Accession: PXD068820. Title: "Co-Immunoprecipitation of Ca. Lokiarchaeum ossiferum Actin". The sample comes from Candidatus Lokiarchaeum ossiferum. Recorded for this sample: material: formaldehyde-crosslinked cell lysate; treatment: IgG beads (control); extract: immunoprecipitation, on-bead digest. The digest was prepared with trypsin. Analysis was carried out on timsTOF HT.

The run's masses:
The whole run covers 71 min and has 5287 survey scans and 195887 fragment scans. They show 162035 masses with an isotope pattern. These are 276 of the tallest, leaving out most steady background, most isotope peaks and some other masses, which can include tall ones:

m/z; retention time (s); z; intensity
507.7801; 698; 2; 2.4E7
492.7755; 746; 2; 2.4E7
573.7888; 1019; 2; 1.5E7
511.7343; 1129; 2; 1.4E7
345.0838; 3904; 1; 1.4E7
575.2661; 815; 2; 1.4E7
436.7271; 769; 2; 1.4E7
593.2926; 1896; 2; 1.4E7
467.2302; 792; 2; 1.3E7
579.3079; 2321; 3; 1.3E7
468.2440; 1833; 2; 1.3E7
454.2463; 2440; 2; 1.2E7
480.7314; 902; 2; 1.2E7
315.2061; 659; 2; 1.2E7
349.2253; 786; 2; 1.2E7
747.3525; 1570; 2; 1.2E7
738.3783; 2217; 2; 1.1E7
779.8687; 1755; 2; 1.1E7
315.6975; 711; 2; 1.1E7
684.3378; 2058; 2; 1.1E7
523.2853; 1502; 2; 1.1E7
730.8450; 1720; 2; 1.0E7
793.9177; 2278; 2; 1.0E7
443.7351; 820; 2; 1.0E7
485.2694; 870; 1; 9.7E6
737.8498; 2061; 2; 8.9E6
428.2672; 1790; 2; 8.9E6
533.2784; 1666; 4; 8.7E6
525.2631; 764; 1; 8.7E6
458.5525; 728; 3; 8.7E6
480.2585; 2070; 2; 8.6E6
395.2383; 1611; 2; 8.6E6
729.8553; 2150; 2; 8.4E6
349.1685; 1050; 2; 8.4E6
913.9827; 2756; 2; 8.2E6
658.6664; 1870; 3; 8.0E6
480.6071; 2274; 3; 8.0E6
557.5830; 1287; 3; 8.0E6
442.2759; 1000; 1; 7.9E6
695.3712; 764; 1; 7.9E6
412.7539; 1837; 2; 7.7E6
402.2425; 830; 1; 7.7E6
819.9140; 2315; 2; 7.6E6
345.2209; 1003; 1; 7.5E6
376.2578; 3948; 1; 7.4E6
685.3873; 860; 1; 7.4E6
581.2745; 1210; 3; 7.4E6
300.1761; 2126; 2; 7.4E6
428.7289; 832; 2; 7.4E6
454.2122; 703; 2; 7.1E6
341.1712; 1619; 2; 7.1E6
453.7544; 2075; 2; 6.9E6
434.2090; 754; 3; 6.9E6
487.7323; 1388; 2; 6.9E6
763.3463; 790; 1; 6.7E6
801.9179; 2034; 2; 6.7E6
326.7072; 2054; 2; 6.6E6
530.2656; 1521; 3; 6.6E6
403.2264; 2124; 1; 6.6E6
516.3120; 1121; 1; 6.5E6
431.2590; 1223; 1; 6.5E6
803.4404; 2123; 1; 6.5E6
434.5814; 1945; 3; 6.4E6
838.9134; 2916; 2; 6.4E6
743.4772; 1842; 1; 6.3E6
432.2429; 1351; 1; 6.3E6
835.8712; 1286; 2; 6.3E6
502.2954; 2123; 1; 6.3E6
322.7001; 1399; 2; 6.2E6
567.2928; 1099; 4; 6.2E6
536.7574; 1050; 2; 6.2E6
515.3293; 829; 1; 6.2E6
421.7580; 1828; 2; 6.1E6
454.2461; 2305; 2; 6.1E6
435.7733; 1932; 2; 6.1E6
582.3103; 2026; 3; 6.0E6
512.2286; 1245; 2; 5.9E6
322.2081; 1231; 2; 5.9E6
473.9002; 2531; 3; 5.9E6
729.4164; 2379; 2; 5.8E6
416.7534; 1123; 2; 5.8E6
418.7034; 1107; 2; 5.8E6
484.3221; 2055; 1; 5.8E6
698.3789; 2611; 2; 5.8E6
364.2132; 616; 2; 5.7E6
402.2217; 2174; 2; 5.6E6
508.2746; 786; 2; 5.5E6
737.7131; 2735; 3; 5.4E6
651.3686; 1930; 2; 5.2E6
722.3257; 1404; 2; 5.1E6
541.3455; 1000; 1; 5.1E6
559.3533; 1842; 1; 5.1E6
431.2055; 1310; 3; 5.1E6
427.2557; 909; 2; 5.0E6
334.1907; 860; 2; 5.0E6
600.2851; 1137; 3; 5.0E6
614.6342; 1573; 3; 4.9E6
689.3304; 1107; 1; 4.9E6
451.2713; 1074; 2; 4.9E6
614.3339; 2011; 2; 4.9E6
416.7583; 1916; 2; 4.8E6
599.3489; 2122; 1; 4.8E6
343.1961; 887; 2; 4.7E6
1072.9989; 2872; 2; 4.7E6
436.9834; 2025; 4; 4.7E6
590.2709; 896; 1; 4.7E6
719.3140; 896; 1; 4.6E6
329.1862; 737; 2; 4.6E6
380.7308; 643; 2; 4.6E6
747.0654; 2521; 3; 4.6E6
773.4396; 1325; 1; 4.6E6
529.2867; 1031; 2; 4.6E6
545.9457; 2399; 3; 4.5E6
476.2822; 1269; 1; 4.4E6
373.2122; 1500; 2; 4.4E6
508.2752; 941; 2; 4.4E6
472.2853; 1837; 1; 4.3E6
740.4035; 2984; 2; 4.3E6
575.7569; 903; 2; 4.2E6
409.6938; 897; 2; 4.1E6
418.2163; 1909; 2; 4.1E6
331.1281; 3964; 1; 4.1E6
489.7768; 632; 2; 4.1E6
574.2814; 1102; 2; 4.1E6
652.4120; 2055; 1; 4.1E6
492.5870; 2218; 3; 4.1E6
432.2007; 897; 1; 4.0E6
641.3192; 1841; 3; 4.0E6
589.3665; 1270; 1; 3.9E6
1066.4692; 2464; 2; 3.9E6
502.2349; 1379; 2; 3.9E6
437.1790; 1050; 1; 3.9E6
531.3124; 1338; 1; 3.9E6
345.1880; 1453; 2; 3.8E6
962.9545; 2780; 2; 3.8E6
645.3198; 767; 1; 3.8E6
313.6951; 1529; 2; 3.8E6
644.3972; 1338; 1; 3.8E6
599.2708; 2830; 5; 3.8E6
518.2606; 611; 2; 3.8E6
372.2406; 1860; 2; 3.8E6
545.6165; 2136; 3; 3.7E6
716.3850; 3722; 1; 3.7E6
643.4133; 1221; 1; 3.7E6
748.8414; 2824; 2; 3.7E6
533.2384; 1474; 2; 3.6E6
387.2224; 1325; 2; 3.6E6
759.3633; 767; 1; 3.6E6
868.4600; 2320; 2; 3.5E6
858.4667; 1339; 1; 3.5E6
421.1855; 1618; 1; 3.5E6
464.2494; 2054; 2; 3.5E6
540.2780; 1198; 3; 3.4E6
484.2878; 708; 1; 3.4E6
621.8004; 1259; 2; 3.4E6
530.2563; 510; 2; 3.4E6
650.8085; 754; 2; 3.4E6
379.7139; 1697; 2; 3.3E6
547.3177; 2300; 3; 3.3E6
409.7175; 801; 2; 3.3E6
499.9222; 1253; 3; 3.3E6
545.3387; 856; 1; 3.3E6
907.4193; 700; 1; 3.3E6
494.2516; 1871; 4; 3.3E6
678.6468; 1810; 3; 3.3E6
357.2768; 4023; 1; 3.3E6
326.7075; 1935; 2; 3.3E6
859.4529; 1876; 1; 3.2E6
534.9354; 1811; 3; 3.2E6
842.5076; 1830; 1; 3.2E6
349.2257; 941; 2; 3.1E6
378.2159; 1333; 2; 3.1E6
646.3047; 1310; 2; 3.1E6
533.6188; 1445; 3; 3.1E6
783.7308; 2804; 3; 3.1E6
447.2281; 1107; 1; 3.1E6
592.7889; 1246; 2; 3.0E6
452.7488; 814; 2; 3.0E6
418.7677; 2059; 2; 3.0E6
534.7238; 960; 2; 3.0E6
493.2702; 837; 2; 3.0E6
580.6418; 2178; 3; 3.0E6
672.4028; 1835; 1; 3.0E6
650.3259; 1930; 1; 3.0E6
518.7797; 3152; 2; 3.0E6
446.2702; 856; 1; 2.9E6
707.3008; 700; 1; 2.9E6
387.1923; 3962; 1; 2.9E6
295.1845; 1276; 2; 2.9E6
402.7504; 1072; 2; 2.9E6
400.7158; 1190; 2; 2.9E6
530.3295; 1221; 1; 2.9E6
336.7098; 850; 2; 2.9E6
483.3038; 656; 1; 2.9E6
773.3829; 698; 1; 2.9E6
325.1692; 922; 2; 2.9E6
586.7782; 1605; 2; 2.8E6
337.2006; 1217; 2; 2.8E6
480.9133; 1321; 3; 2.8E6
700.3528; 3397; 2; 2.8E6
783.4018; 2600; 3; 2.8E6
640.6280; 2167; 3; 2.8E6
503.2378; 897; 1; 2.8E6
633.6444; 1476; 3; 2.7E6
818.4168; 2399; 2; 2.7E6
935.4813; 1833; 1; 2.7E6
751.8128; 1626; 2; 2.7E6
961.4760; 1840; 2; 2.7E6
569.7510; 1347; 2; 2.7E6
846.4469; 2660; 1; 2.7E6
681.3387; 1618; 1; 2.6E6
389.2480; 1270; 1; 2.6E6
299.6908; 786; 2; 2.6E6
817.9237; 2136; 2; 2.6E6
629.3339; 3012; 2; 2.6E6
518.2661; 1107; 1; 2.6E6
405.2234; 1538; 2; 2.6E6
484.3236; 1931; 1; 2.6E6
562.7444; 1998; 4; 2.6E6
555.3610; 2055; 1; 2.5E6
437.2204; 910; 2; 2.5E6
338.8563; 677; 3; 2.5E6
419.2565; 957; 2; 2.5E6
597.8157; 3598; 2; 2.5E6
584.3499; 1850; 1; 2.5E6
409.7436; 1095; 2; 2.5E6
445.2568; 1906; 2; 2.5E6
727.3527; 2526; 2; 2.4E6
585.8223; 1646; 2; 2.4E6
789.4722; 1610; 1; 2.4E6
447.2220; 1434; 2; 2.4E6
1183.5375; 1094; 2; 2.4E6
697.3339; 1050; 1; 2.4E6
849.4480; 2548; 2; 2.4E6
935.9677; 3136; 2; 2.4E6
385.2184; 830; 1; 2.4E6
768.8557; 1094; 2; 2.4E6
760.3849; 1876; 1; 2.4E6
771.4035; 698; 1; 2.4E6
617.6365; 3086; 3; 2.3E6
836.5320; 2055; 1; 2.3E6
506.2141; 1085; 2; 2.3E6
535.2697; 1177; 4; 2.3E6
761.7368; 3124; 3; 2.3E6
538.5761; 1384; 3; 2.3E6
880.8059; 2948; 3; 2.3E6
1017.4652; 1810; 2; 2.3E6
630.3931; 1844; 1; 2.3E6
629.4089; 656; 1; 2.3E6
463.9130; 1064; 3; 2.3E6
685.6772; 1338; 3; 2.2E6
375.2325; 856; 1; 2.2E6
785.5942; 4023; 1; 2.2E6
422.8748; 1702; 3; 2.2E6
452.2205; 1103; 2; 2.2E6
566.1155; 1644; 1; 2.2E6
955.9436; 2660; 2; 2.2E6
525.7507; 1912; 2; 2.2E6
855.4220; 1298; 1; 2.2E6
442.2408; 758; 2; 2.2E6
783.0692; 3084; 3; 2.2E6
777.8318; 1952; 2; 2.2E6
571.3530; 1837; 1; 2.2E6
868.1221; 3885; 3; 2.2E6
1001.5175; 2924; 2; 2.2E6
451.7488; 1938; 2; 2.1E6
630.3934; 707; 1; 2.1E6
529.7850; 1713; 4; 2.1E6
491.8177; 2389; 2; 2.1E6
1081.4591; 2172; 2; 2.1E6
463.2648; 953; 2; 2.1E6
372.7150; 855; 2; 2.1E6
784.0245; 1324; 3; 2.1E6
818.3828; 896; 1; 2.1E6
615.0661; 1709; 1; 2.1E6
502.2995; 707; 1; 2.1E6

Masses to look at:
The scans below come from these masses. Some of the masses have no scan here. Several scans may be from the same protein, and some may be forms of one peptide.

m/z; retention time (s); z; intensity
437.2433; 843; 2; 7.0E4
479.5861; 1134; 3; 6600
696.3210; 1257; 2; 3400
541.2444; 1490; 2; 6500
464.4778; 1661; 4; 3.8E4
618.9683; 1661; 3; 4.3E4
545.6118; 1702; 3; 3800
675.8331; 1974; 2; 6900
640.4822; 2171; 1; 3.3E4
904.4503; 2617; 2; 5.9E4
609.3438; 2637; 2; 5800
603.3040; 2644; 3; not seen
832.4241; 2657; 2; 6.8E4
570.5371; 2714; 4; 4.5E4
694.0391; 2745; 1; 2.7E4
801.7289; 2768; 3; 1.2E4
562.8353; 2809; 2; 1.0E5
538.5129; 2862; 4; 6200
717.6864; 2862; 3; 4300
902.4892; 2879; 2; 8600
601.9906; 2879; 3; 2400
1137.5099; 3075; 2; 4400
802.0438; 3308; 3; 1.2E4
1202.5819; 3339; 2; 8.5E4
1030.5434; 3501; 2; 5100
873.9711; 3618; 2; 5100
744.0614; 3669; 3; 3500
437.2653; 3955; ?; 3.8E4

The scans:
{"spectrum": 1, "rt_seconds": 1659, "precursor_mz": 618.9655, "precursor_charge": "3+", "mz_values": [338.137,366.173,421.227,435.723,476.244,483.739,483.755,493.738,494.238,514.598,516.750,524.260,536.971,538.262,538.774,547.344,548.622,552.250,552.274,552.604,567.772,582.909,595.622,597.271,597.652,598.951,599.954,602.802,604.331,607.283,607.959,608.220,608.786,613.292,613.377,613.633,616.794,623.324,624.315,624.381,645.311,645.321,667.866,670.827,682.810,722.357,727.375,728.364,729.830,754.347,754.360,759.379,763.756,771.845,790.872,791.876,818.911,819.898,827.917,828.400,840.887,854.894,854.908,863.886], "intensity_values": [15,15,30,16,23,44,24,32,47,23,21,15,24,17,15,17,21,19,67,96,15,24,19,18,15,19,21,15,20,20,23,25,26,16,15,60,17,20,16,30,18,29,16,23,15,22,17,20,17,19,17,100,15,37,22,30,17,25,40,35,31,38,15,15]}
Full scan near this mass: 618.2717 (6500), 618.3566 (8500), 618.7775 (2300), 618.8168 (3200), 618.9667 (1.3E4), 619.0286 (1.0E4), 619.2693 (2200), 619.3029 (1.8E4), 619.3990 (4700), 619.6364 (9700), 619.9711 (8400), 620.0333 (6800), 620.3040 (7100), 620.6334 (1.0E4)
Suggested sequence: AEHLDRFPHEFSGGQK
Certainty: 99%
Protein: Glucose import ATP-binding protein GlcV (NEF87_000727, A0ABY6HNI6)
Assignments:
m/z 476.244: y5
m/z 623.324: y6
m/z 493.738: y9++
m/z 645.321: y11++
m/z 759.379: y13++
m/z 827.917: y14++
m/z 722.357: b6
m/z 483.739: b8++
m/z 552.274: b9++
m/z 616.794: b10++
m/z 790.872: b14++
m/z 854.894: b15++
m/z 818.911: y14-H2O++
m/z 613.292: p-NH3+++

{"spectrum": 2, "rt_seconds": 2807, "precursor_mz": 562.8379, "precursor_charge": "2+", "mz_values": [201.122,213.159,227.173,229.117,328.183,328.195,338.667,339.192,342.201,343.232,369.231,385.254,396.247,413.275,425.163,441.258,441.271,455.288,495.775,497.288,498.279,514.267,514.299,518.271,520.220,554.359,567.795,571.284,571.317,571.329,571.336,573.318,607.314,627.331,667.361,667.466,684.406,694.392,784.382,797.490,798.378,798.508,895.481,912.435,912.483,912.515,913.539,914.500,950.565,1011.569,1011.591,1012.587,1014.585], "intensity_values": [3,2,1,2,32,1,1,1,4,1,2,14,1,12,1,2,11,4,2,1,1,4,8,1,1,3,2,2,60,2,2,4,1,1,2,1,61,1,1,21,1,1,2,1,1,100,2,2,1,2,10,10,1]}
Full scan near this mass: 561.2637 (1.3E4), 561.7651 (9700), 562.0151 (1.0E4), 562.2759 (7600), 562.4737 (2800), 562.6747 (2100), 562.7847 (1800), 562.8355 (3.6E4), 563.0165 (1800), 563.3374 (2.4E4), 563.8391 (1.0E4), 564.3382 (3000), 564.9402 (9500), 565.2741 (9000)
Suggested sequence: IVDIIGEPLR
Certainty: 99%
Protein: Glucose import ATP-binding protein GlcV (NEF87_000727, A0ABY6HNI6)
Assignments:
m/z 385.254: y3
m/z 514.299: y4
m/z 571.317: y5
m/z 684.406: y6
m/z 797.490: y7
m/z 912.515: y8
m/z 1011.591: y9
m/z 213.159: b2
m/z 328.183: b3
m/z 441.271: b4
m/z 554.359: b5
m/z 950.565: b9
m/z 895.481: y8-NH3
m/z 497.288: y9-H2O++
m/z 413.275: a4
m/z 201.122: internal DI-CO
m/z 229.117: internal DI
m/z 342.201: internal DII
m/z 1012.587: y9 13C

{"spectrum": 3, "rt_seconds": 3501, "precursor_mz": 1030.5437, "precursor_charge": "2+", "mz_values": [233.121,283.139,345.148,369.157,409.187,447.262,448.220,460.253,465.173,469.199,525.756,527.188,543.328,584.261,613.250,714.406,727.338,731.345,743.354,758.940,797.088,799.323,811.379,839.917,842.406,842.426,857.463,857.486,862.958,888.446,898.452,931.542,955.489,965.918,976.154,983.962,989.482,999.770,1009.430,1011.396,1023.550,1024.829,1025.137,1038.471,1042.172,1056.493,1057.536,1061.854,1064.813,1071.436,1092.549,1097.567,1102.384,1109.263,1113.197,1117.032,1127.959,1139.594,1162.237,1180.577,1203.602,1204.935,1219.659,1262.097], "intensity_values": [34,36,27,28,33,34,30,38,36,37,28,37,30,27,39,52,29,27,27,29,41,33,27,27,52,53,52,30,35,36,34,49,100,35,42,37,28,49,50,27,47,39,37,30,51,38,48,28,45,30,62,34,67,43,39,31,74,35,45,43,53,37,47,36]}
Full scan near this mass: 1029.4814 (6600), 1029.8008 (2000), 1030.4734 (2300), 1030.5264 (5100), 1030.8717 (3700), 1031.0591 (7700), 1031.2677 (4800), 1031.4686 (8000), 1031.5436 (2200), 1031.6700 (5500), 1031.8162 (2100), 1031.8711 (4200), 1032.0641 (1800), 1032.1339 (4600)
Suggested sequence: LPSAMDQVLTFNPTVEVAK
Certainty: 60%
Protein: RmlD-like substrate binding domain-containing protein (NEF87_004328, A0ABY6HWZ3), if the peptide is right
Assignments:
m/z 857.463: y8
m/z 842.406: b8
m/z 955.489: b9
m/z 1203.602: b11
m/z 714.406: y13-H2O++

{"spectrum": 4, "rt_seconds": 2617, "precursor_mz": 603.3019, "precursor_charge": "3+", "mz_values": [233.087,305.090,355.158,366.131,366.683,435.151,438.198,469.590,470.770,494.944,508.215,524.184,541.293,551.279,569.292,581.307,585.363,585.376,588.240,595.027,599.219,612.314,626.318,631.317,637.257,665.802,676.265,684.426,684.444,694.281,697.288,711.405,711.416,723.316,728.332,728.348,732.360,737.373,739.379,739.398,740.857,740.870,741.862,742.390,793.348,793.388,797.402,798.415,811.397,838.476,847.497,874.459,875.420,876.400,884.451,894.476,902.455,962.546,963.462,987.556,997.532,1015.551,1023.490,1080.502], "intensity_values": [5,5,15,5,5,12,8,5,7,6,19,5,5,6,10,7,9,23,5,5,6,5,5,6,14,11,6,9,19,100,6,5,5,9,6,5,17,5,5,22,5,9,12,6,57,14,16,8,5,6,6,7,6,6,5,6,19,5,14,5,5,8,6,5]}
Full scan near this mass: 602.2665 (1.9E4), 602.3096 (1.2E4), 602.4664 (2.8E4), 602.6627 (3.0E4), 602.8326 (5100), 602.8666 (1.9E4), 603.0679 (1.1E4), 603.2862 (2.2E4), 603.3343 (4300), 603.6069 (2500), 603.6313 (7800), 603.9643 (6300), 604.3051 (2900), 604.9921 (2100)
Suggested sequence: LYPEQTLGIVGESGC(+57.02)GK
Certainty: 99%
Protein: Glucose import ATP-binding protein GlcV (NEF87_000727, A0ABY6HNI6)
Assignments:
m/z 508.215: y5
m/z 637.257: y6
m/z 694.281: y7
m/z 793.348: y8
m/z 963.462: y10
m/z 631.317: b5
m/z 732.360: b6
m/z 902.455: b8
m/z 1015.551: b9
m/z 676.265: y7-H2O
m/z 884.451: b8-H2O
m/z 997.532: b9-H2O
m/z 874.459: a8
m/z 305.090: internal SGC(+57.02)
m/z 355.158: internal PEQ
m/z 569.292: internal PEQTL

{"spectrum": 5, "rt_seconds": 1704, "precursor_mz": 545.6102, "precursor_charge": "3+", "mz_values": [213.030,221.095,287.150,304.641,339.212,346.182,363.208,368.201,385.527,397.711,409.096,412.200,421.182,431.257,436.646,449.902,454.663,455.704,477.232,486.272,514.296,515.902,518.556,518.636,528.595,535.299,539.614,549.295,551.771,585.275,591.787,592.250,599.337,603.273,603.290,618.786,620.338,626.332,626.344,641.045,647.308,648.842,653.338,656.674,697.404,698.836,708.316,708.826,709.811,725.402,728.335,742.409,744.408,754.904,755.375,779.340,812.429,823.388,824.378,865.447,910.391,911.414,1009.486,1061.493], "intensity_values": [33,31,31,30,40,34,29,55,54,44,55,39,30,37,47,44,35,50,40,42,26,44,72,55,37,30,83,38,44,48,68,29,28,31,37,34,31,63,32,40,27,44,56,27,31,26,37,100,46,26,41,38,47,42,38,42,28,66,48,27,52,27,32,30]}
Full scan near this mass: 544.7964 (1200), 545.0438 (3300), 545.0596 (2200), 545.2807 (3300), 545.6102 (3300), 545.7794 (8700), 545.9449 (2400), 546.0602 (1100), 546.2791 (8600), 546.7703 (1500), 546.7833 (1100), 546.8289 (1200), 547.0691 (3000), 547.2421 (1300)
Suggested sequence: QRQVNVSC(+57.02)QNVFR
Certainty: 90%
Protein: Vitamin B12 import ATP-binding protein BtuD (NEF87_000850, A0ABY6HM24)
Assignments:
m/z 535.299: y4
m/z 823.388: y6
m/z 412.200: y6++
m/z 1009.486: y8
m/z 626.332: b5
m/z 725.402: b6
m/z 363.208: b6++
m/z 812.429: b7
m/z 603.290: y10-NH3++
m/z 397.711: b7-H2O++
m/z 539.614: p-H2O+++

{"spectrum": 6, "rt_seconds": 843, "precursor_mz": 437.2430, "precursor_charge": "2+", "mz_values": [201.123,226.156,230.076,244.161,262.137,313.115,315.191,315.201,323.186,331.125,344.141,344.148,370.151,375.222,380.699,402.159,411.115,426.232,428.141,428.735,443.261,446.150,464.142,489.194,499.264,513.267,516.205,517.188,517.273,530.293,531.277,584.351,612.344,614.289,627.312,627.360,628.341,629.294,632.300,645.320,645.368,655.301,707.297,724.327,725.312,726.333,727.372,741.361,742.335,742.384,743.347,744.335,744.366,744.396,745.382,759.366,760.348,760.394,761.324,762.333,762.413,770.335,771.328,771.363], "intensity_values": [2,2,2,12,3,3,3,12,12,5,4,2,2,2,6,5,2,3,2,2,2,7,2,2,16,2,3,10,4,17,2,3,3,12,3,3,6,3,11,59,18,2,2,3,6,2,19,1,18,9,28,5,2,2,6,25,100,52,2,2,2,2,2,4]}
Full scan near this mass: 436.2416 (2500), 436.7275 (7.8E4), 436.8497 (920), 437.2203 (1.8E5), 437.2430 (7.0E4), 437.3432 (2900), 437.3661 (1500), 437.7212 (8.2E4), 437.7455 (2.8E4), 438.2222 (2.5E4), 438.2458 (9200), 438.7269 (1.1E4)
Suggested sequence: IDNRLDK
Certainty: 98%
Protein: Glucose import ATP-binding protein GlcV (NEF87_000727, A0ABY6HNI6)
Assignments:
m/z 262.137: y2
m/z 375.222: y3
m/z 645.368: y5
m/z 323.186: y5++
m/z 760.394: y6
m/z 380.699: y6++
m/z 499.264: b4
m/z 612.344: b5
m/z 727.372: b6
m/z 627.360: y5-H2O
m/z 628.341: y5-NH3
m/z 742.384: y6-H2O
m/z 201.123: a2
m/z 584.351: a5
m/z 428.735: p-NH3++
Another precursor seems to contribute: LNDSQAPK, 2+, precursor 436.73. Ions: y3 315.201, y4 443.261, y5 530.293, y6 645.320, y7 759.366

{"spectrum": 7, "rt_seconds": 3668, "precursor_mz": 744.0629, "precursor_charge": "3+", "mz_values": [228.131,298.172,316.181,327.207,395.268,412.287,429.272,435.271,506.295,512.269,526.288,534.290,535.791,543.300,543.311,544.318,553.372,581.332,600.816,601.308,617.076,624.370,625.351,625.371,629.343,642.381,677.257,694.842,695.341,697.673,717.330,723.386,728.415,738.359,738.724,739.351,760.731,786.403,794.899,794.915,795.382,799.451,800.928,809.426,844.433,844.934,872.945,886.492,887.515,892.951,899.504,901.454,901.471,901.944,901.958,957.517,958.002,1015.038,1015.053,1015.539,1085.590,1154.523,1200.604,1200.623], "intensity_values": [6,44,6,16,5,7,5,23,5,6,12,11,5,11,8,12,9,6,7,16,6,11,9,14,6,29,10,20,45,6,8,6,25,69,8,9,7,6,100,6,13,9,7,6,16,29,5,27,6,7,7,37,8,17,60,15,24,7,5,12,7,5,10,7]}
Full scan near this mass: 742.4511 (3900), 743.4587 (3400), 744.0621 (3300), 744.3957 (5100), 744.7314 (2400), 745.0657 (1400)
Suggested sequence: TTLLNVISGMDQASAGHVFIR
Certainty: 99%
Protein: Vitamin B12 import ATP-binding protein BtuD (NEF87_000850, A0ABY6HM24)
Assignments:
m/z 435.271: y3
m/z 728.415: y6
m/z 799.451: y7
m/z 886.492: y8
m/z 957.517: y9
m/z 1085.590: y10
m/z 543.300: y10++
m/z 1200.604: y11
m/z 600.816: y11++
m/z 694.842: y13++
m/z 738.359: y14++
m/z 794.899: y15++
m/z 844.433: y16++
m/z 901.454: y17++
m/z 958.002: y18++
m/z 316.181: b3
m/z 429.272: b4
m/z 543.311: b5
m/z 642.381: b6
m/z 899.504: b9
m/z 534.290: y10-H2O++
m/z 892.951: y17-NH3++
m/z 298.172: b3-H2O
m/z 526.288: b5-NH3
m/z 624.370: b6-H2O
m/z 625.351: b6-NH3
m/z 844.934: y16++ 13C
m/z 901.958: y17++ 13C

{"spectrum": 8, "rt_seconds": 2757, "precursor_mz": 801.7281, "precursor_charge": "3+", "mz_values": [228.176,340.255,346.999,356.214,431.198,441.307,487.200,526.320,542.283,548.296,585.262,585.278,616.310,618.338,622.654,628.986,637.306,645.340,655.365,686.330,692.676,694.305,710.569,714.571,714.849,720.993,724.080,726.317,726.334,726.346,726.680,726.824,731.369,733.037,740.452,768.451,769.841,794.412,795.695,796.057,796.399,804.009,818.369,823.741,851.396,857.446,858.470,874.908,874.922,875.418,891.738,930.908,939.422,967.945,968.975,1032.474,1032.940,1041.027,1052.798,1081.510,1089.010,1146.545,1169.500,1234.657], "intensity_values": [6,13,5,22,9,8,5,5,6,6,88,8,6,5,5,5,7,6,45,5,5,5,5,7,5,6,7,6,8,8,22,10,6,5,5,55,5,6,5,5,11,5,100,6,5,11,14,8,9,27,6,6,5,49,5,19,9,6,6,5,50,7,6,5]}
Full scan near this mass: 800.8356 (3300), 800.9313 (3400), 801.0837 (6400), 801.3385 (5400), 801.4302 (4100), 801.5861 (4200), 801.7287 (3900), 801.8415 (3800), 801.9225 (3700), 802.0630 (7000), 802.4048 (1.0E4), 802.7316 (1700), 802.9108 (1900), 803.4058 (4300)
Suggested sequence: IILEGEIPSPANPPN(+0.98)GC(+57.02)SFHPR
Certainty: 75%
Protein: Glucose import ATP-binding protein GlcV (NEF87_000727, A0ABY6HNI6), if the peptide is right
Assignments:
m/z 1169.500: y10
m/z 585.262: y10++
m/z 726.334: y13++
m/z 769.841: y14++
m/z 818.369: y15++
m/z 874.908: y16++
m/z 939.422: y17++
m/z 967.945: y18++
m/z 1032.474: y19++
m/z 1089.010: y20++
m/z 340.255: b3
m/z 526.320: b5
m/z 655.365: b6
m/z 768.451: b7
m/z 1234.657: b12
m/z 930.908: y17-NH3++
m/z 740.452: a7
m/z 796.057: p-NH3+++

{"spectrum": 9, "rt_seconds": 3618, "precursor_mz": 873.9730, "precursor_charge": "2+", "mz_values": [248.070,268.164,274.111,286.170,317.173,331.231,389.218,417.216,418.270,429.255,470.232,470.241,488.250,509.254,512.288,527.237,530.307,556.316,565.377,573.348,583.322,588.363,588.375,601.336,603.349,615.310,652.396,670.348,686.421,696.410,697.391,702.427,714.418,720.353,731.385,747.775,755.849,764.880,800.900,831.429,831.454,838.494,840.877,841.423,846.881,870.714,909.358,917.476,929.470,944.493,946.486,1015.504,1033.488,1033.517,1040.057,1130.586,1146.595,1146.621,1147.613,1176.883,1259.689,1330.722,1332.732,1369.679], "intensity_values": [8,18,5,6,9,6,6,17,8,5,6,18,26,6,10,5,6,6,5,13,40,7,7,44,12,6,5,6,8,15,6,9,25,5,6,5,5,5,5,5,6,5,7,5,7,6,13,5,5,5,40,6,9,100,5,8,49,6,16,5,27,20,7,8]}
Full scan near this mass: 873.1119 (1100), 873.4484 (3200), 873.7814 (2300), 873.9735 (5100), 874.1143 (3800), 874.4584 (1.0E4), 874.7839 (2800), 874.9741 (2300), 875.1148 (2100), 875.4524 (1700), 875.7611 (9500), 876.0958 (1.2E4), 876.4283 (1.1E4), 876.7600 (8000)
Suggested sequence: ATIMALLSDENGLSIAK
Certainty: 99%
Protein: Roadblock/LAMTOR2 domain-containing protein (NEF87_002695, A0ABY6HSC1)
Assignments:
m/z 331.231: y3
m/z 418.270: y4
m/z 588.375: y6
m/z 702.427: y7
m/z 831.454: y8
m/z 946.486: y9
m/z 1033.517: y10
m/z 1146.595: y11
m/z 1259.689: y12
m/z 1330.722: y13
m/z 731.385: y14++
m/z 286.170: b3
m/z 417.216: b4
m/z 488.250: b5
m/z 601.336: b6
m/z 714.418: b7
m/z 929.470: y9-NH3
m/z 1015.504: y10-H2O
m/z 268.164: b3-H2O
m/z 470.241: b5-H2O
m/z 583.322: b6-H2O
m/z 696.410: b7-H2O
m/z 429.255: internal IMAL

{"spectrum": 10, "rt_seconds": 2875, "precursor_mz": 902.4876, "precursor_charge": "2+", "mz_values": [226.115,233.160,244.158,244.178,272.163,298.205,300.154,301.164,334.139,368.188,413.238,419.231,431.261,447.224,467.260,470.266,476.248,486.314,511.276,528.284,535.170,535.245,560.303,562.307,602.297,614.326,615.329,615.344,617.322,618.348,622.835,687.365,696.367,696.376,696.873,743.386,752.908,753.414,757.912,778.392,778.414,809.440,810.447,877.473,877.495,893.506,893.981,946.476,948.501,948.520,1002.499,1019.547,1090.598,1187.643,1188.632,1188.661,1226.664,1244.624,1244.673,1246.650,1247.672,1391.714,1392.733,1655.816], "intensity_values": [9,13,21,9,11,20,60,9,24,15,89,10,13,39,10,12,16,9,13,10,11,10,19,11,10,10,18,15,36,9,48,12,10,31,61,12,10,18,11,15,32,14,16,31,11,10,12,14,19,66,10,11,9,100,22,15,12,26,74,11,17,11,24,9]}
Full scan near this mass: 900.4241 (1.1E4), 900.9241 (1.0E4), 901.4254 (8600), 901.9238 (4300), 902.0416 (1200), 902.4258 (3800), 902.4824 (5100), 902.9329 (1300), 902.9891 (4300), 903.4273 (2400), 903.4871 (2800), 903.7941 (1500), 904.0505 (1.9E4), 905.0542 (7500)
Suggested sequence: DAILFGPAAAVYENKPK
Certainty: 99%
Protein: NAD(P)H-quinone oxidoreductase subunit I, chloroplastic (NEF87_000190, A0ABY6HK54)
Assignments:
m/z 615.344: y5
m/z 778.414: y6
m/z 877.473: y7
m/z 948.520: y8
m/z 1019.547: y9
m/z 1090.598: y10
m/z 1187.643: y11
m/z 1244.673: y12
m/z 622.835: y12++
m/z 1391.714: y13
m/z 696.367: y13++
m/z 752.908: y14++
m/z 809.440: y15++
m/z 300.154: b3
m/z 413.238: b4
m/z 560.303: b5
m/z 617.322: b6
m/z 1226.664: y12-H2O
m/z 614.326: y12-NH3++
m/z 687.365: y13-H2O++
m/z 696.376: b7-H2O
m/z 272.163: a3
m/z 893.981: p-NH3++
m/z 431.261: internal ILFG
m/z 753.414: y14++ 13C

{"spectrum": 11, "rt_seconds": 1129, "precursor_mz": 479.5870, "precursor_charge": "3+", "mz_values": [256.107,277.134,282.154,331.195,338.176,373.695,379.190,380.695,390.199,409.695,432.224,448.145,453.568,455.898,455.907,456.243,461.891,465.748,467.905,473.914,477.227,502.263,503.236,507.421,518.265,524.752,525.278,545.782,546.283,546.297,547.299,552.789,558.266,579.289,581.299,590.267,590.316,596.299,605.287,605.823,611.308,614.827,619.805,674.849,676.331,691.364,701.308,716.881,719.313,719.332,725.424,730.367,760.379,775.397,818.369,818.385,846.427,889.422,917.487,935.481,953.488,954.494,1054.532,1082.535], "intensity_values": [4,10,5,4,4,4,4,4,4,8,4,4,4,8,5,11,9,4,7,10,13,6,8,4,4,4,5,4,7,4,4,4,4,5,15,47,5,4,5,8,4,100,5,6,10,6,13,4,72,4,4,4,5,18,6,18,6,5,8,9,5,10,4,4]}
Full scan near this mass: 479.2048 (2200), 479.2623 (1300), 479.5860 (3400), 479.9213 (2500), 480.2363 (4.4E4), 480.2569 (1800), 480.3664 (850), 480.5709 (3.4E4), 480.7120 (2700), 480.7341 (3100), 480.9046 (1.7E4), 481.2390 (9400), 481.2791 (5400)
Suggested sequence: AHHRPFTLSGGEK
Certainty: 99%
Protein: Vitamin B12 import ATP-binding protein BtuD (NEF87_000850, A0ABY6HM24)
Assignments:
m/z 390.199: y4
m/z 477.227: y5
m/z 590.316: y6
m/z 691.364: y7
m/z 935.481: y9
m/z 546.297: y10++
m/z 614.827: y11++
m/z 455.907: y12+++
m/z 502.263: b4
m/z 373.695: b6++
m/z 552.789: b10++
m/z 581.299: b11++
m/z 917.487: y9-H2O
m/z 605.823: y11-H2O++
m/z 674.849: y12-NH3++
m/z 473.914: p-NH3+++

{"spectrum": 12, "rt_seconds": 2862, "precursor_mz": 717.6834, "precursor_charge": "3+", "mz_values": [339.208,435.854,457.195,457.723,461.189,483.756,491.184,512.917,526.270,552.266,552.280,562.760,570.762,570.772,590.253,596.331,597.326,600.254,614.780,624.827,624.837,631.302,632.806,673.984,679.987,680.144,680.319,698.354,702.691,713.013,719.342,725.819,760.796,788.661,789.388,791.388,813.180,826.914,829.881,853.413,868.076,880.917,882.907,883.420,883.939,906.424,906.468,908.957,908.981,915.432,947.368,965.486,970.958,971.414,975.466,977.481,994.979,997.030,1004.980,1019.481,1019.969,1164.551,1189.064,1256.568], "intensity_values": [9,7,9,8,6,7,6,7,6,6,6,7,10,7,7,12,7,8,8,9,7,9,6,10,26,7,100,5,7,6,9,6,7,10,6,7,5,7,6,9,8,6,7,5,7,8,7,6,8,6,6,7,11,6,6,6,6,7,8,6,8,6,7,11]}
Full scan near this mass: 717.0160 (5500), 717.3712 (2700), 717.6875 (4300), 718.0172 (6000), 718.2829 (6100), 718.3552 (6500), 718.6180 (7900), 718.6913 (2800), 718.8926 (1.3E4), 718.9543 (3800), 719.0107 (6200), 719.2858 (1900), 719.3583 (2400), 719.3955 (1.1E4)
Suggested sequence: IPEETILTDSHHVWC(+57.02)WK
Certainty: 90%
Protein: Glucose import ATP-binding protein GlcV (NEF87_000727, A0ABY6HNI6)
Assignments:
m/z 915.432: y6
m/z 791.388: y12++
m/z 970.958: y15++
m/z 1019.481: y16++
m/z 679.987: y16+++
m/z 552.266: b5-H2O

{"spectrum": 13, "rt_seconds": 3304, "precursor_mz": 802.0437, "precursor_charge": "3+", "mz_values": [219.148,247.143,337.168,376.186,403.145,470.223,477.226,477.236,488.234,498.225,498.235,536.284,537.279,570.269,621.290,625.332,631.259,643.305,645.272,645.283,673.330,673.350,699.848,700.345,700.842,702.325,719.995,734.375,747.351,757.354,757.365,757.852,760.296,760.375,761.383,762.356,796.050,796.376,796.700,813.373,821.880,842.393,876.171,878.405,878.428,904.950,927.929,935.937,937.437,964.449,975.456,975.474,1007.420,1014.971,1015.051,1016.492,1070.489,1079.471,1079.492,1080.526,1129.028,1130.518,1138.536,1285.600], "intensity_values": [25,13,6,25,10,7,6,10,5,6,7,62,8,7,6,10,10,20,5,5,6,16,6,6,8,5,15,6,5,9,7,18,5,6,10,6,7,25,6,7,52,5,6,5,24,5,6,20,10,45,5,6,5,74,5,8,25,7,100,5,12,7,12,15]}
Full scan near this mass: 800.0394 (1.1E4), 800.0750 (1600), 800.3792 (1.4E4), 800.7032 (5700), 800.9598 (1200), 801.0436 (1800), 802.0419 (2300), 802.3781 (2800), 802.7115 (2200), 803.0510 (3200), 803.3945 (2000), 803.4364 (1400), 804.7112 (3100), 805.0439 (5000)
Suggested sequence: FVETGDIEDIFYNTSHPYTR
Certainty: 99%
Protein: Glucose import ATP-binding protein GlcV (NEF87_000727, A0ABY6HNI6)
Assignments:
m/z 536.284: y4
m/z 673.350: y5
m/z 337.168: y5++
m/z 760.375: y6
m/z 975.456: y8
m/z 488.234: y8++
m/z 1138.536: y9
m/z 1285.600: y10
m/z 643.305: y10++
m/z 699.848: y11++
m/z 757.354: y12++
m/z 821.880: y13++
m/z 878.428: y14++
m/z 935.937: y15++
m/z 964.449: y16++
m/z 1014.971: y17++
m/z 1079.492: y18++
m/z 719.995: y18+++
m/z 1129.028: y19++
m/z 247.143: b2
m/z 376.186: b3
m/z 477.236: b4
m/z 762.356: b7
m/z 813.373: y13-NH3++
m/z 1070.489: y18-H2O++
m/z 219.148: a2
m/z 734.375: a7
m/z 796.050: p-H2O+++
m/z 796.376: p-NH3+++
m/z 403.145: internal ETGD
m/z 700.345: y11++ 13C
m/z 700.842: y11++ 13C2

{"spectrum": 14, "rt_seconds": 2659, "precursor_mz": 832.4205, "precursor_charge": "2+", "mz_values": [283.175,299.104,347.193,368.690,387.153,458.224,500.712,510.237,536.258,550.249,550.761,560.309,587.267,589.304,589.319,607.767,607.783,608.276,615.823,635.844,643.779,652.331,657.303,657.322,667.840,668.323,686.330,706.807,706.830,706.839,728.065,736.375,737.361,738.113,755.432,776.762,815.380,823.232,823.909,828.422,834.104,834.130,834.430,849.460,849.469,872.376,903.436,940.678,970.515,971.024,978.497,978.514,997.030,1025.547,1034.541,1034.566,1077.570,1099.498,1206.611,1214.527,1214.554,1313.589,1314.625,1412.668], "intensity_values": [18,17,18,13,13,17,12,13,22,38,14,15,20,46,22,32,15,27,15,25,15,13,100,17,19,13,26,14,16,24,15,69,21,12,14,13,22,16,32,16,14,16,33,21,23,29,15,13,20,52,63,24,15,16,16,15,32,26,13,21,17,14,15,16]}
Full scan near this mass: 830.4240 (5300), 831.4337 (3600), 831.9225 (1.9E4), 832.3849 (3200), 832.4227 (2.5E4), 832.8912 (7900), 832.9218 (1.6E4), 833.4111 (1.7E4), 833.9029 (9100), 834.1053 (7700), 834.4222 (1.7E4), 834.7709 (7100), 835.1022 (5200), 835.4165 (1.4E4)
Suggested sequence: ITDQEVELFSNNVR
Certainty: 99%
Protein: Roadblock/LAMTOR2 domain-containing protein (NEF87_002695, A0ABY6HSC1)
Assignments:
m/z 589.304: y5
m/z 736.375: y6
m/z 849.460: y7
m/z 978.497: y8
m/z 1077.570: y9
m/z 1206.611: y10
m/z 667.840: y11++
m/z 458.224: b4
m/z 587.267: b5
m/z 686.330: b6
m/z 815.380: b7
m/z 668.323: b6-H2O
m/z 823.909: p-NH3++

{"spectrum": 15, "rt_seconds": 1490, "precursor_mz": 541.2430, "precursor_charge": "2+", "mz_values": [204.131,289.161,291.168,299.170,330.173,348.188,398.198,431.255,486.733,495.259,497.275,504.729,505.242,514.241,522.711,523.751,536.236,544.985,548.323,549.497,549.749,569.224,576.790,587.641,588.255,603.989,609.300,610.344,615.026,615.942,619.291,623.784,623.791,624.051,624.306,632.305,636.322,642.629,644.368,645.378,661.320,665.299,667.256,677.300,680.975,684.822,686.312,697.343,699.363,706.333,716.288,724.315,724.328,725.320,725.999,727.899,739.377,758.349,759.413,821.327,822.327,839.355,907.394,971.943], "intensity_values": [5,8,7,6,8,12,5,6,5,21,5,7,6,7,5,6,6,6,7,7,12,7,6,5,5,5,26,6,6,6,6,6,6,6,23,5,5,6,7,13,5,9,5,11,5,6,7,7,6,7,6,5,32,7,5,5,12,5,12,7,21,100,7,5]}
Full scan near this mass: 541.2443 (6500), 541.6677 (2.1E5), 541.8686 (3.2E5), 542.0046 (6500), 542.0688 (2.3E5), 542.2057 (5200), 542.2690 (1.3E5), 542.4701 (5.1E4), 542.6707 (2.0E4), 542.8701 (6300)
Suggested sequence: EIDDNFGSGK
Certainty: 99%
Protein: Roadblock/LAMTOR2 domain-containing protein (NEF87_002695, A0ABY6HSC1)
Assignments:
m/z 291.168: y3
m/z 348.188: y4
m/z 495.259: y5
m/z 609.300: y6
m/z 724.328: y7
m/z 839.355: y8
m/z 822.327: y8-NH3
m/z 569.224: b5-H2O
m/z 716.288: b6-H2O

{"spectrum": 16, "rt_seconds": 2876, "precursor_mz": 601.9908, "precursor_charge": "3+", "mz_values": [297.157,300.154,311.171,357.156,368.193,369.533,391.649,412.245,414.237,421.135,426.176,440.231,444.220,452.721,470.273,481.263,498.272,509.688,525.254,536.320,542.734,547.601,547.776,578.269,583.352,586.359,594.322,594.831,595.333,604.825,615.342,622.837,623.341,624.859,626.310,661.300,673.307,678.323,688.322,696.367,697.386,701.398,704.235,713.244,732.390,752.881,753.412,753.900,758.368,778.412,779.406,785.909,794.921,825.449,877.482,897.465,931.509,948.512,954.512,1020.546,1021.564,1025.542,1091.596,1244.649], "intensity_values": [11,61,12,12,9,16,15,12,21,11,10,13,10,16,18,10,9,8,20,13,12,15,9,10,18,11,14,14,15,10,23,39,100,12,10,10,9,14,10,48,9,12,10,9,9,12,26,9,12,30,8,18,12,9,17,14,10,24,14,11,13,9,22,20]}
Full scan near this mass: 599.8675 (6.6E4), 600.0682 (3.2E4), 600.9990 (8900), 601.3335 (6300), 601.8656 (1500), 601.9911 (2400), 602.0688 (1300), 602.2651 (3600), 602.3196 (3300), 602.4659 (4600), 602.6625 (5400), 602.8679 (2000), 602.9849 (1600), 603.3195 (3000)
Same neutral mass as scan 10, at another charge and at about the same time. Recurring here: scan 10's b3, y5, y6, y7, y8, y12, y12++ and y13++.
Suggested sequence: DAILFGPAAAVYENKPK
Certainty: 99%
Protein: NAD(P)H-quinone oxidoreductase subunit I, chloroplastic (NEF87_000190, A0ABY6HK54)
Assignments:
m/z 615.342: y5
m/z 778.412: y6
m/z 877.482: y7
m/z 948.512: y8
m/z 594.322: y11++
m/z 1244.649: y12
m/z 622.837: y12++
m/z 696.367: y13++
m/z 300.154: b3
m/z 297.157: internal GPAA
m/z 311.171: internal PAAA

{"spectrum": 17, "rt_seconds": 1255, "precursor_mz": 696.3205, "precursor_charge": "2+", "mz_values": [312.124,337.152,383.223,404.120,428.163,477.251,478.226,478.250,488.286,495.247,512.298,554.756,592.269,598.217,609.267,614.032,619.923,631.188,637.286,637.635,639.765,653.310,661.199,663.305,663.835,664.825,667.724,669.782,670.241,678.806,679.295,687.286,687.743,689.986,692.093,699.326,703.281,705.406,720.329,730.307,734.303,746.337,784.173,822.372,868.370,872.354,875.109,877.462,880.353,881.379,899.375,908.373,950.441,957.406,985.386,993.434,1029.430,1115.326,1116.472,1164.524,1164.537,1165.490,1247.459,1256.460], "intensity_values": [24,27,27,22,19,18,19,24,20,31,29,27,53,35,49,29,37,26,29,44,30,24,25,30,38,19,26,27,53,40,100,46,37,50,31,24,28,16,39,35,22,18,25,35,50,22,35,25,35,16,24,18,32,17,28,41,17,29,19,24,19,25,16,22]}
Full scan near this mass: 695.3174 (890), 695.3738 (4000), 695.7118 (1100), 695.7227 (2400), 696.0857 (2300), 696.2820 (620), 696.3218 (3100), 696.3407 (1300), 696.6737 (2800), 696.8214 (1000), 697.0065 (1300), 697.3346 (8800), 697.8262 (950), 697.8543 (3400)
Suggested sequence: LNGNLC(+57.02)QDSNTR
Certainty: 90%
Protein: Fumarylacetoacetase-like C-terminal domain-containing protein (NEF87_003620, A0ABY6HUY9)
Assignments:
m/z 592.269: y5
m/z 720.329: y6
m/z 880.353: y7
m/z 993.434: y8
m/z 1164.524: y10
m/z 1116.472: b10
m/z 495.247: b5-NH3
m/z 985.386: b9-NH3

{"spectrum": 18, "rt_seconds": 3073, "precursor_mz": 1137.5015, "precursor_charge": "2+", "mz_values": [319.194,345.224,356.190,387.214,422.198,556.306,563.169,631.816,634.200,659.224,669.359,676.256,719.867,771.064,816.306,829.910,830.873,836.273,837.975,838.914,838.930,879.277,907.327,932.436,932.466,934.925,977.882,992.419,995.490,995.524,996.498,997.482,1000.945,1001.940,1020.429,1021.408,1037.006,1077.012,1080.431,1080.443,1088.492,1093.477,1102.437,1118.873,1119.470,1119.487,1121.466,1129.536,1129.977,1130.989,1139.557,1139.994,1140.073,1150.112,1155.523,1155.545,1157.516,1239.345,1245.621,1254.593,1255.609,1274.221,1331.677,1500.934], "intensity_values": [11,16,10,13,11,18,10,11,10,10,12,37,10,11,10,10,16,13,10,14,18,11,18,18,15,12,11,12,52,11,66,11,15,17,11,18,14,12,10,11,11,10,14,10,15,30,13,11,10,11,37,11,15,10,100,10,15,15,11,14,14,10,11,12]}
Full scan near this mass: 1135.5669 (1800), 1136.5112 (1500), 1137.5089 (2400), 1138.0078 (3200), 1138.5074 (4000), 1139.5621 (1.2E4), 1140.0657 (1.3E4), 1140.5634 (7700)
Suggested sequence: C(+57.02)INC(+57.02)GAC(+57.02)ALVC(+57.02)PQDFYAVR
Certainty: 90%
Protein: NAD(P)H-quinone oxidoreductase subunit I, chloroplastic (NEF87_000190, A0ABY6HK54)
Assignments:
m/z 345.224: y3
m/z 995.490: y8
m/z 1155.523: y9
m/z 1254.593: y10
m/z 719.867: y12++
m/z 1000.945: y17++
m/z 676.256: b6
m/z 836.273: b7
m/z 907.327: b8
m/z 1119.470: b10
m/z 934.925: y16-H2O++
m/z 992.419: y17-NH3++
m/z 659.224: b6-NH3
m/z 1102.437: b10-NH3

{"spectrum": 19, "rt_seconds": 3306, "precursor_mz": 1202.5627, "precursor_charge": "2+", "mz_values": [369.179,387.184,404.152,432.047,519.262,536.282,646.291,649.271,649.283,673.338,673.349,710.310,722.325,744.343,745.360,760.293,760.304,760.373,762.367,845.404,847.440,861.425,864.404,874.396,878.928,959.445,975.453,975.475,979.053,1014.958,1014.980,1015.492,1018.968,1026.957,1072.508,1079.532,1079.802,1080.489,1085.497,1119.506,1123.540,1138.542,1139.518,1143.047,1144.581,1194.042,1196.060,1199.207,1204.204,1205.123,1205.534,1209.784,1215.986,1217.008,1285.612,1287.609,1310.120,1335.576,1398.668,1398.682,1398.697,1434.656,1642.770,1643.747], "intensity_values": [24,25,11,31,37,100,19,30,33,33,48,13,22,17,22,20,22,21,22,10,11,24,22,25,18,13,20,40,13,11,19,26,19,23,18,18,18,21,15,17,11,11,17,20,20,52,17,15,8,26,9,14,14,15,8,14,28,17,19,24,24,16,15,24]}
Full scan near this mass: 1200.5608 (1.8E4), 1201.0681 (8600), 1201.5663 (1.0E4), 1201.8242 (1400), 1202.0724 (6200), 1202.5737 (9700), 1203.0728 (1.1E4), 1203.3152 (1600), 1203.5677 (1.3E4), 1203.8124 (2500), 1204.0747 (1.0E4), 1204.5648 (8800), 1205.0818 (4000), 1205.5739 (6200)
Same neutral mass as scan 13, at another charge and at about the same time. The peaks in common include that scan's b7, y4, y5, y6, y8, y9, y10 and y17++.
Suggested sequence: FVETGDIEDIFYNTSHPYTR
Certainty: 99%
Protein: Glucose import ATP-binding protein GlcV (NEF87_000727, A0ABY6HNI6)
Assignments:
m/z 536.282: y4
m/z 673.338: y5
m/z 760.373: y6
m/z 861.425: y7
m/z 975.475: y8
m/z 1138.542: y9
m/z 1285.612: y10
m/z 1398.682: y11
m/z 1642.770: y13
m/z 1014.958: y17++
m/z 649.283: b6
m/z 762.367: b7
m/z 1119.506: b10
m/z 519.262: y4-NH3
m/z 744.343: b7-H2O
m/z 1194.042: p-NH3++

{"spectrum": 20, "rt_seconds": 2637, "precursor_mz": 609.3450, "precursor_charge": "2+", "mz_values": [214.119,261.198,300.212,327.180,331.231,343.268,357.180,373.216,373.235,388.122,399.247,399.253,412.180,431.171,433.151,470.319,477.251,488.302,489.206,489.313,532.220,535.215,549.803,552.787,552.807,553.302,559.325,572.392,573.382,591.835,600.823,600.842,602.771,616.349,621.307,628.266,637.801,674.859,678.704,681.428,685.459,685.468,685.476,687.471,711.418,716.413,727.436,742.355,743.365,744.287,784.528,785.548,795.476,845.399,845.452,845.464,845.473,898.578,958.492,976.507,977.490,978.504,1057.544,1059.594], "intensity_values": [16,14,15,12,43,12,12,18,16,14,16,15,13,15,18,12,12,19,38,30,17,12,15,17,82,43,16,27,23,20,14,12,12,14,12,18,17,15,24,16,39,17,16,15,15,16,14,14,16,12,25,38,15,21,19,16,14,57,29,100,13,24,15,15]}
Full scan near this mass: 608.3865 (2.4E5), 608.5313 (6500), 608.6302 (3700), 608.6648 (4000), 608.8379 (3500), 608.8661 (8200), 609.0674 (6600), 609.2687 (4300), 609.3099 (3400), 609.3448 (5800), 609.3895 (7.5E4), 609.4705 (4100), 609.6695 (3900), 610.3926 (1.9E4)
Suggested sequence: IKMEDLDIIK
Certainty: 99%
Protein: NAD(P)H-quinone oxidoreductase subunit I, chloroplastic (NEF87_000190, A0ABY6HK54)
Assignments:
m/z 488.302: y4
m/z 716.413: y6
m/z 845.464: y7
m/z 976.507: y8
m/z 552.807: y9++
m/z 845.399: b7
m/z 958.492: b8
m/z 357.180: b6-NH3++
m/z 600.823: p-NH3++

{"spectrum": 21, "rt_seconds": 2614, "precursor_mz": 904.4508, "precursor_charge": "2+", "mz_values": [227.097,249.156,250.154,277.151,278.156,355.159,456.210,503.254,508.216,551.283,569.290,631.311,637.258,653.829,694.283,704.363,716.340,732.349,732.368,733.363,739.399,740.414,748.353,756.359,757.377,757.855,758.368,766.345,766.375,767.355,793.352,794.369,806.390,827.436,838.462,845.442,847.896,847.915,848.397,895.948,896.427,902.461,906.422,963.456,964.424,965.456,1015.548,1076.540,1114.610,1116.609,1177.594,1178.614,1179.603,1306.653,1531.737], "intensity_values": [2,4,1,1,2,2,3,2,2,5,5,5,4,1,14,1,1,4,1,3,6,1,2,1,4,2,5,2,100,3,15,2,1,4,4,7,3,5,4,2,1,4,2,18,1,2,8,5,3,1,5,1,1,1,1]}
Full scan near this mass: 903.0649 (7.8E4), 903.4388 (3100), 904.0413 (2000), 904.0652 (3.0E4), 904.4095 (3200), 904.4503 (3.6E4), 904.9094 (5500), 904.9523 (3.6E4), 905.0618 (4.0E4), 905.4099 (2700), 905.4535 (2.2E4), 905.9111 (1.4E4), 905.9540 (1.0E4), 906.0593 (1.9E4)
The same neutral mass as scan 4, in a different charge state and at about the same time. Recurring here: that scan's b6, b8, b9, y5, y6, y7, y8 and y10.
Suggested sequence: LYPEQTLGIVGESGC(+57.02)GK
Certainty: 99%
Protein: Glucose import ATP-binding protein GlcV (NEF87_000727, A0ABY6HNI6)
Assignments:
m/z 508.216: y5
m/z 637.258: y6
m/z 694.283: y7
m/z 793.352: y8
m/z 906.422: y9
m/z 963.456: y10
m/z 1076.540: y11
m/z 1177.594: y12
m/z 1531.737: y15
m/z 766.375: y15++
m/z 847.915: y16++
m/z 277.151: b2
m/z 503.254: b4
m/z 631.311: b5
m/z 732.349: b6
m/z 845.442: b7
m/z 902.461: b8
m/z 1015.548: b9
m/z 1114.610: b10
m/z 757.377: y15-H2O++
m/z 757.855: y15-NH3++
m/z 827.436: b7-H2O
m/z 249.156: a2
m/z 704.363: a6
m/z 895.948: p-NH3++
m/z 355.159: internal PEQ
m/z 456.210: internal PEQT
m/z 569.290: internal PEQTL

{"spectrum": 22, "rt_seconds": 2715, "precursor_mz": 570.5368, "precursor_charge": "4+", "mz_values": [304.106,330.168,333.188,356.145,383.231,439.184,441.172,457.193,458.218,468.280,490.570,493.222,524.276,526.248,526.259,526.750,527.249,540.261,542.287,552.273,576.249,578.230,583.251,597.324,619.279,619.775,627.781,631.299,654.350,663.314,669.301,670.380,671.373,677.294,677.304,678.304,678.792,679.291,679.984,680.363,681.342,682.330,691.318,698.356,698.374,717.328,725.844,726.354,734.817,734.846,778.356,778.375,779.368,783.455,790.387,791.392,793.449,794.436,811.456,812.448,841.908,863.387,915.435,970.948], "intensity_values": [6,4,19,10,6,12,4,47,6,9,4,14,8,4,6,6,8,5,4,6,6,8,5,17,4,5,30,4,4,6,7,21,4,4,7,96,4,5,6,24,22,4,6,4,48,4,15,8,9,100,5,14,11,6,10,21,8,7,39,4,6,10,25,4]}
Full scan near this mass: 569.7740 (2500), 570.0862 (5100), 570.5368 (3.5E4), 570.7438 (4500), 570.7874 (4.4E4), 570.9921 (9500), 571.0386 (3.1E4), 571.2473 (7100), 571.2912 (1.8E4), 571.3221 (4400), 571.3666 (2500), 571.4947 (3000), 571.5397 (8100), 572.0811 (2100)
Relative to scan 12, the neutral mass is about 128.09 Da heavier. The peaks in common include scan 12's y6, y12++, y15++ and y16+++.
Suggested sequence: KIPEETILTDSHHVWC(+57.02)WK
Certainty: 99%
Protein: Glucose import ATP-binding protein GlcV (NEF87_000727, A0ABY6HNI6)
Assignments:
m/z 333.188: y2
m/z 493.222: y3
m/z 679.291: y4
m/z 778.375: y5
m/z 915.435: y6
m/z 458.218: y6++
m/z 526.750: y7++
m/z 627.781: y9++
m/z 678.304: y10++
m/z 734.846: y11++
m/z 791.392: y12++
m/z 841.908: y13++
m/z 970.948: y15++
m/z 679.984: y16+++
m/z 468.280: b4
m/z 597.324: b5
m/z 698.374: b6
m/z 811.456: b7
m/z 669.301: y10-H2O++
m/z 725.844: y11-H2O++
m/z 680.363: b6-H2O
m/z 681.342: b6-NH3
m/z 793.449: b7-H2O
m/z 794.436: b7-NH3
m/z 670.380: a6
m/z 330.168: internal LTD
m/z 356.145: internal PEE
m/z 441.172: internal TDSH
m/z 457.193: internal PEET
m/z 527.249: y7++ 13C

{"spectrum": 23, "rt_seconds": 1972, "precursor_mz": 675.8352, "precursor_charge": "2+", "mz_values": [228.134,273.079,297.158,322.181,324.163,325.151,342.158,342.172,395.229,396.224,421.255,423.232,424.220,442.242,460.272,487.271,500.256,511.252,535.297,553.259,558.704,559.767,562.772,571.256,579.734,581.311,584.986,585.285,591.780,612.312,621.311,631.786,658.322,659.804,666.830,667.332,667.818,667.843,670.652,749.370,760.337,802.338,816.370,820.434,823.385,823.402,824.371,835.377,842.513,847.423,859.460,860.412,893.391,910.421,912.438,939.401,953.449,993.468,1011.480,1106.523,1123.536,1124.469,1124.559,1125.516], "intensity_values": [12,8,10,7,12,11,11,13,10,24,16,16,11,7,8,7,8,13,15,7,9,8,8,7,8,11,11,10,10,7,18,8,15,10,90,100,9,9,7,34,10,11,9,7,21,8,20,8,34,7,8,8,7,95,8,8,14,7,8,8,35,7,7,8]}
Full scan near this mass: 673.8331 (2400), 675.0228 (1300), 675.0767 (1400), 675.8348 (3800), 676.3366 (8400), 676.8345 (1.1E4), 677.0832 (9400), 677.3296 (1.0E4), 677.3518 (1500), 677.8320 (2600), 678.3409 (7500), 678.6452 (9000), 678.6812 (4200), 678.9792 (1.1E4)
Against scan 5, this peptide measures about 284.15 Da lighter. Recurring here: that scan's y4 and y6. Moved by the same mass: that scan's b5 to 342.172 (b3 here).
Suggested sequence: QVNVSC(+57.02)QNVFR
Certainty: 99%
Protein: Vitamin B12 import ATP-binding protein BtuD (NEF87_000850, A0ABY6HM24)
Assignments:
m/z 421.255: y3
m/z 535.297: y4
m/z 823.385: y6
m/z 910.421: y7
m/z 1123.536: y9
m/z 228.134: b2
m/z 342.172: b3
m/z 816.370: b7
m/z 893.391: y7-NH3
m/z 553.259: y9-H2O++
m/z 324.163: b3-H2O
m/z 325.151: b3-NH3
m/z 423.232: b4-H2O
m/z 424.220: b4-NH3
m/z 511.252: b5-NH3
m/z 1011.480: b9-H2O
m/z 666.830: p-H2O++
m/z 667.332: p-H2O++ 13C

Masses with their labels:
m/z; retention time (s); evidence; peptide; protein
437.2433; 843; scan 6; IDNRLDK; Glucose import ATP-binding protein GlcV (A0ABY6HNI6)
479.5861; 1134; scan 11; AHHRPFTLSGGEK; Vitamin B12 import ATP-binding protein BtuD (A0ABY6HM24)
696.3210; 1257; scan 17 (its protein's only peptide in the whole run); LNGNLC(+57.02)QDSNTR; Fumarylacetoacetase-like C-terminal domain-containing protein (A0ABY6HUY9) (rests on one peptide)
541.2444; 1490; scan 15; EIDDNFGSGK; Roadblock/LAMTOR2 domain-containing protein (A0ABY6HSC1)
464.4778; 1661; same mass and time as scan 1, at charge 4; AEHLDRFPHEFSGGQK; Glucose import ATP-binding protein GlcV (A0ABY6HNI6)
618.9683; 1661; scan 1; AEHLDRFPHEFSGGQK; Glucose import ATP-binding protein GlcV (A0ABY6HNI6)
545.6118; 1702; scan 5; QRQVNVSC(+57.02)QNVFR; Vitamin B12 import ATP-binding protein BtuD (A0ABY6HM24)
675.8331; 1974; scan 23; QVNVSC(+57.02)QNVFR; Vitamin B12 import ATP-binding protein BtuD (A0ABY6HM24)
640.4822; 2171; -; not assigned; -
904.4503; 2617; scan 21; LYPEQTLGIVGESGC(+57.02)GK; Glucose import ATP-binding protein GlcV (A0ABY6HNI6)
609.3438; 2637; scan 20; IKMEDLDIIK; NAD(P)H-quinone oxidoreductase subunit I, chloroplastic (A0ABY6HK54)
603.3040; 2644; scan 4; LYPEQTLGIVGESGC(+57.02)GK; Glucose import ATP-binding protein GlcV (A0ABY6HNI6)
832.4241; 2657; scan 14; ITDQEVELFSNNVR; Roadblock/LAMTOR2 domain-containing protein (A0ABY6HSC1)
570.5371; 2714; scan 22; KIPEETILTDSHHVWC(+57.02)WK; Glucose import ATP-binding protein GlcV (A0ABY6HNI6)
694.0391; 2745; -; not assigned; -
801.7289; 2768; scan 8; IILEGEIPSPANPPN(+0.98)GC(+57.02)SFHPR (uncertain); Glucose import ATP-binding protein GlcV (A0ABY6HNI6), if the peptide is right
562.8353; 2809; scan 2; IVDIIGEPLR; Glucose import ATP-binding protein GlcV (A0ABY6HNI6)
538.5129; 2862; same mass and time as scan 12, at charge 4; IPEETILTDSHHVWC(+57.02)WK; Glucose import ATP-binding protein GlcV (A0ABY6HNI6)
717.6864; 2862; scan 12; IPEETILTDSHHVWC(+57.02)WK; Glucose import ATP-binding protein GlcV (A0ABY6HNI6)
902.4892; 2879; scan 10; DAILFGPAAAVYENKPK; NAD(P)H-quinone oxidoreductase subunit I, chloroplastic (A0ABY6HK54)
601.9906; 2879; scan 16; DAILFGPAAAVYENKPK; NAD(P)H-quinone oxidoreductase subunit I, chloroplastic (A0ABY6HK54)
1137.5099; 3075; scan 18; C(+57.02)INC(+57.02)GAC(+57.02)ALVC(+57.02)PQDFYAVR; NAD(P)H-quinone oxidoreductase subunit I, chloroplastic (A0ABY6HK54)
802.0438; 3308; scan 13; FVETGDIEDIFYNTSHPYTR; Glucose import ATP-binding protein GlcV (A0ABY6HNI6)
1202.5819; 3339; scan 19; FVETGDIEDIFYNTSHPYTR; Glucose import ATP-binding protein GlcV (A0ABY6HNI6)
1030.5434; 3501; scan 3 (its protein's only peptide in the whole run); LPSAMDQVLTFNPTVEVAK (uncertain); RmlD-like substrate binding domain-containing protein (A0ABY6HWZ3), if the peptide is right (rests on one peptide)
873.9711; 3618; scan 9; ATIMALLSDENGLSIAK; Roadblock/LAMTOR2 domain-containing protein (A0ABY6HSC1)
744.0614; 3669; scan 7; TTLLNVISGMDQASAGHVFIR; Vitamin B12 import ATP-binding protein BtuD (A0ABY6HM24)
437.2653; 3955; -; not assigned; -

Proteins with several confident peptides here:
- Scans 1, 2, 4, 6, 12, 13, 19, 21 and 22: 7 peptides of Glucose import ATP-binding protein GlcV (NEF87_000727, A0ABY6HNI6). These scans cover residues 53-69, 94-100, 125-134, 160-175, 248-267 and 318-335 of its 340 residues. Scan 8 may belong here too.
- Scans 5, 7, 11 and 23: 4 peptides of Vitamin B12 import ATP-binding protein BtuD (NEF87_000850, A0ABY6HM24). These scans cover residues 28-40, 76-96 and 166-178 of its 363 residues.
- Scans 9, 14 and 15: 3 peptides of Roadblock/LAMTOR2 domain-containing protein (NEF87_002695, A0ABY6HSC1). These scans cover residues 20-36 and 122-145 of its 333 residues.
- Scans 10, 16, 18 and 20: 3 peptides of NAD(P)H-quinone oxidoreductase subunit I, chloroplastic (NEF87_000190, A0ABY6HK54). These scans cover residues 48-64, 103-112 and 200-218 of its 251 residues.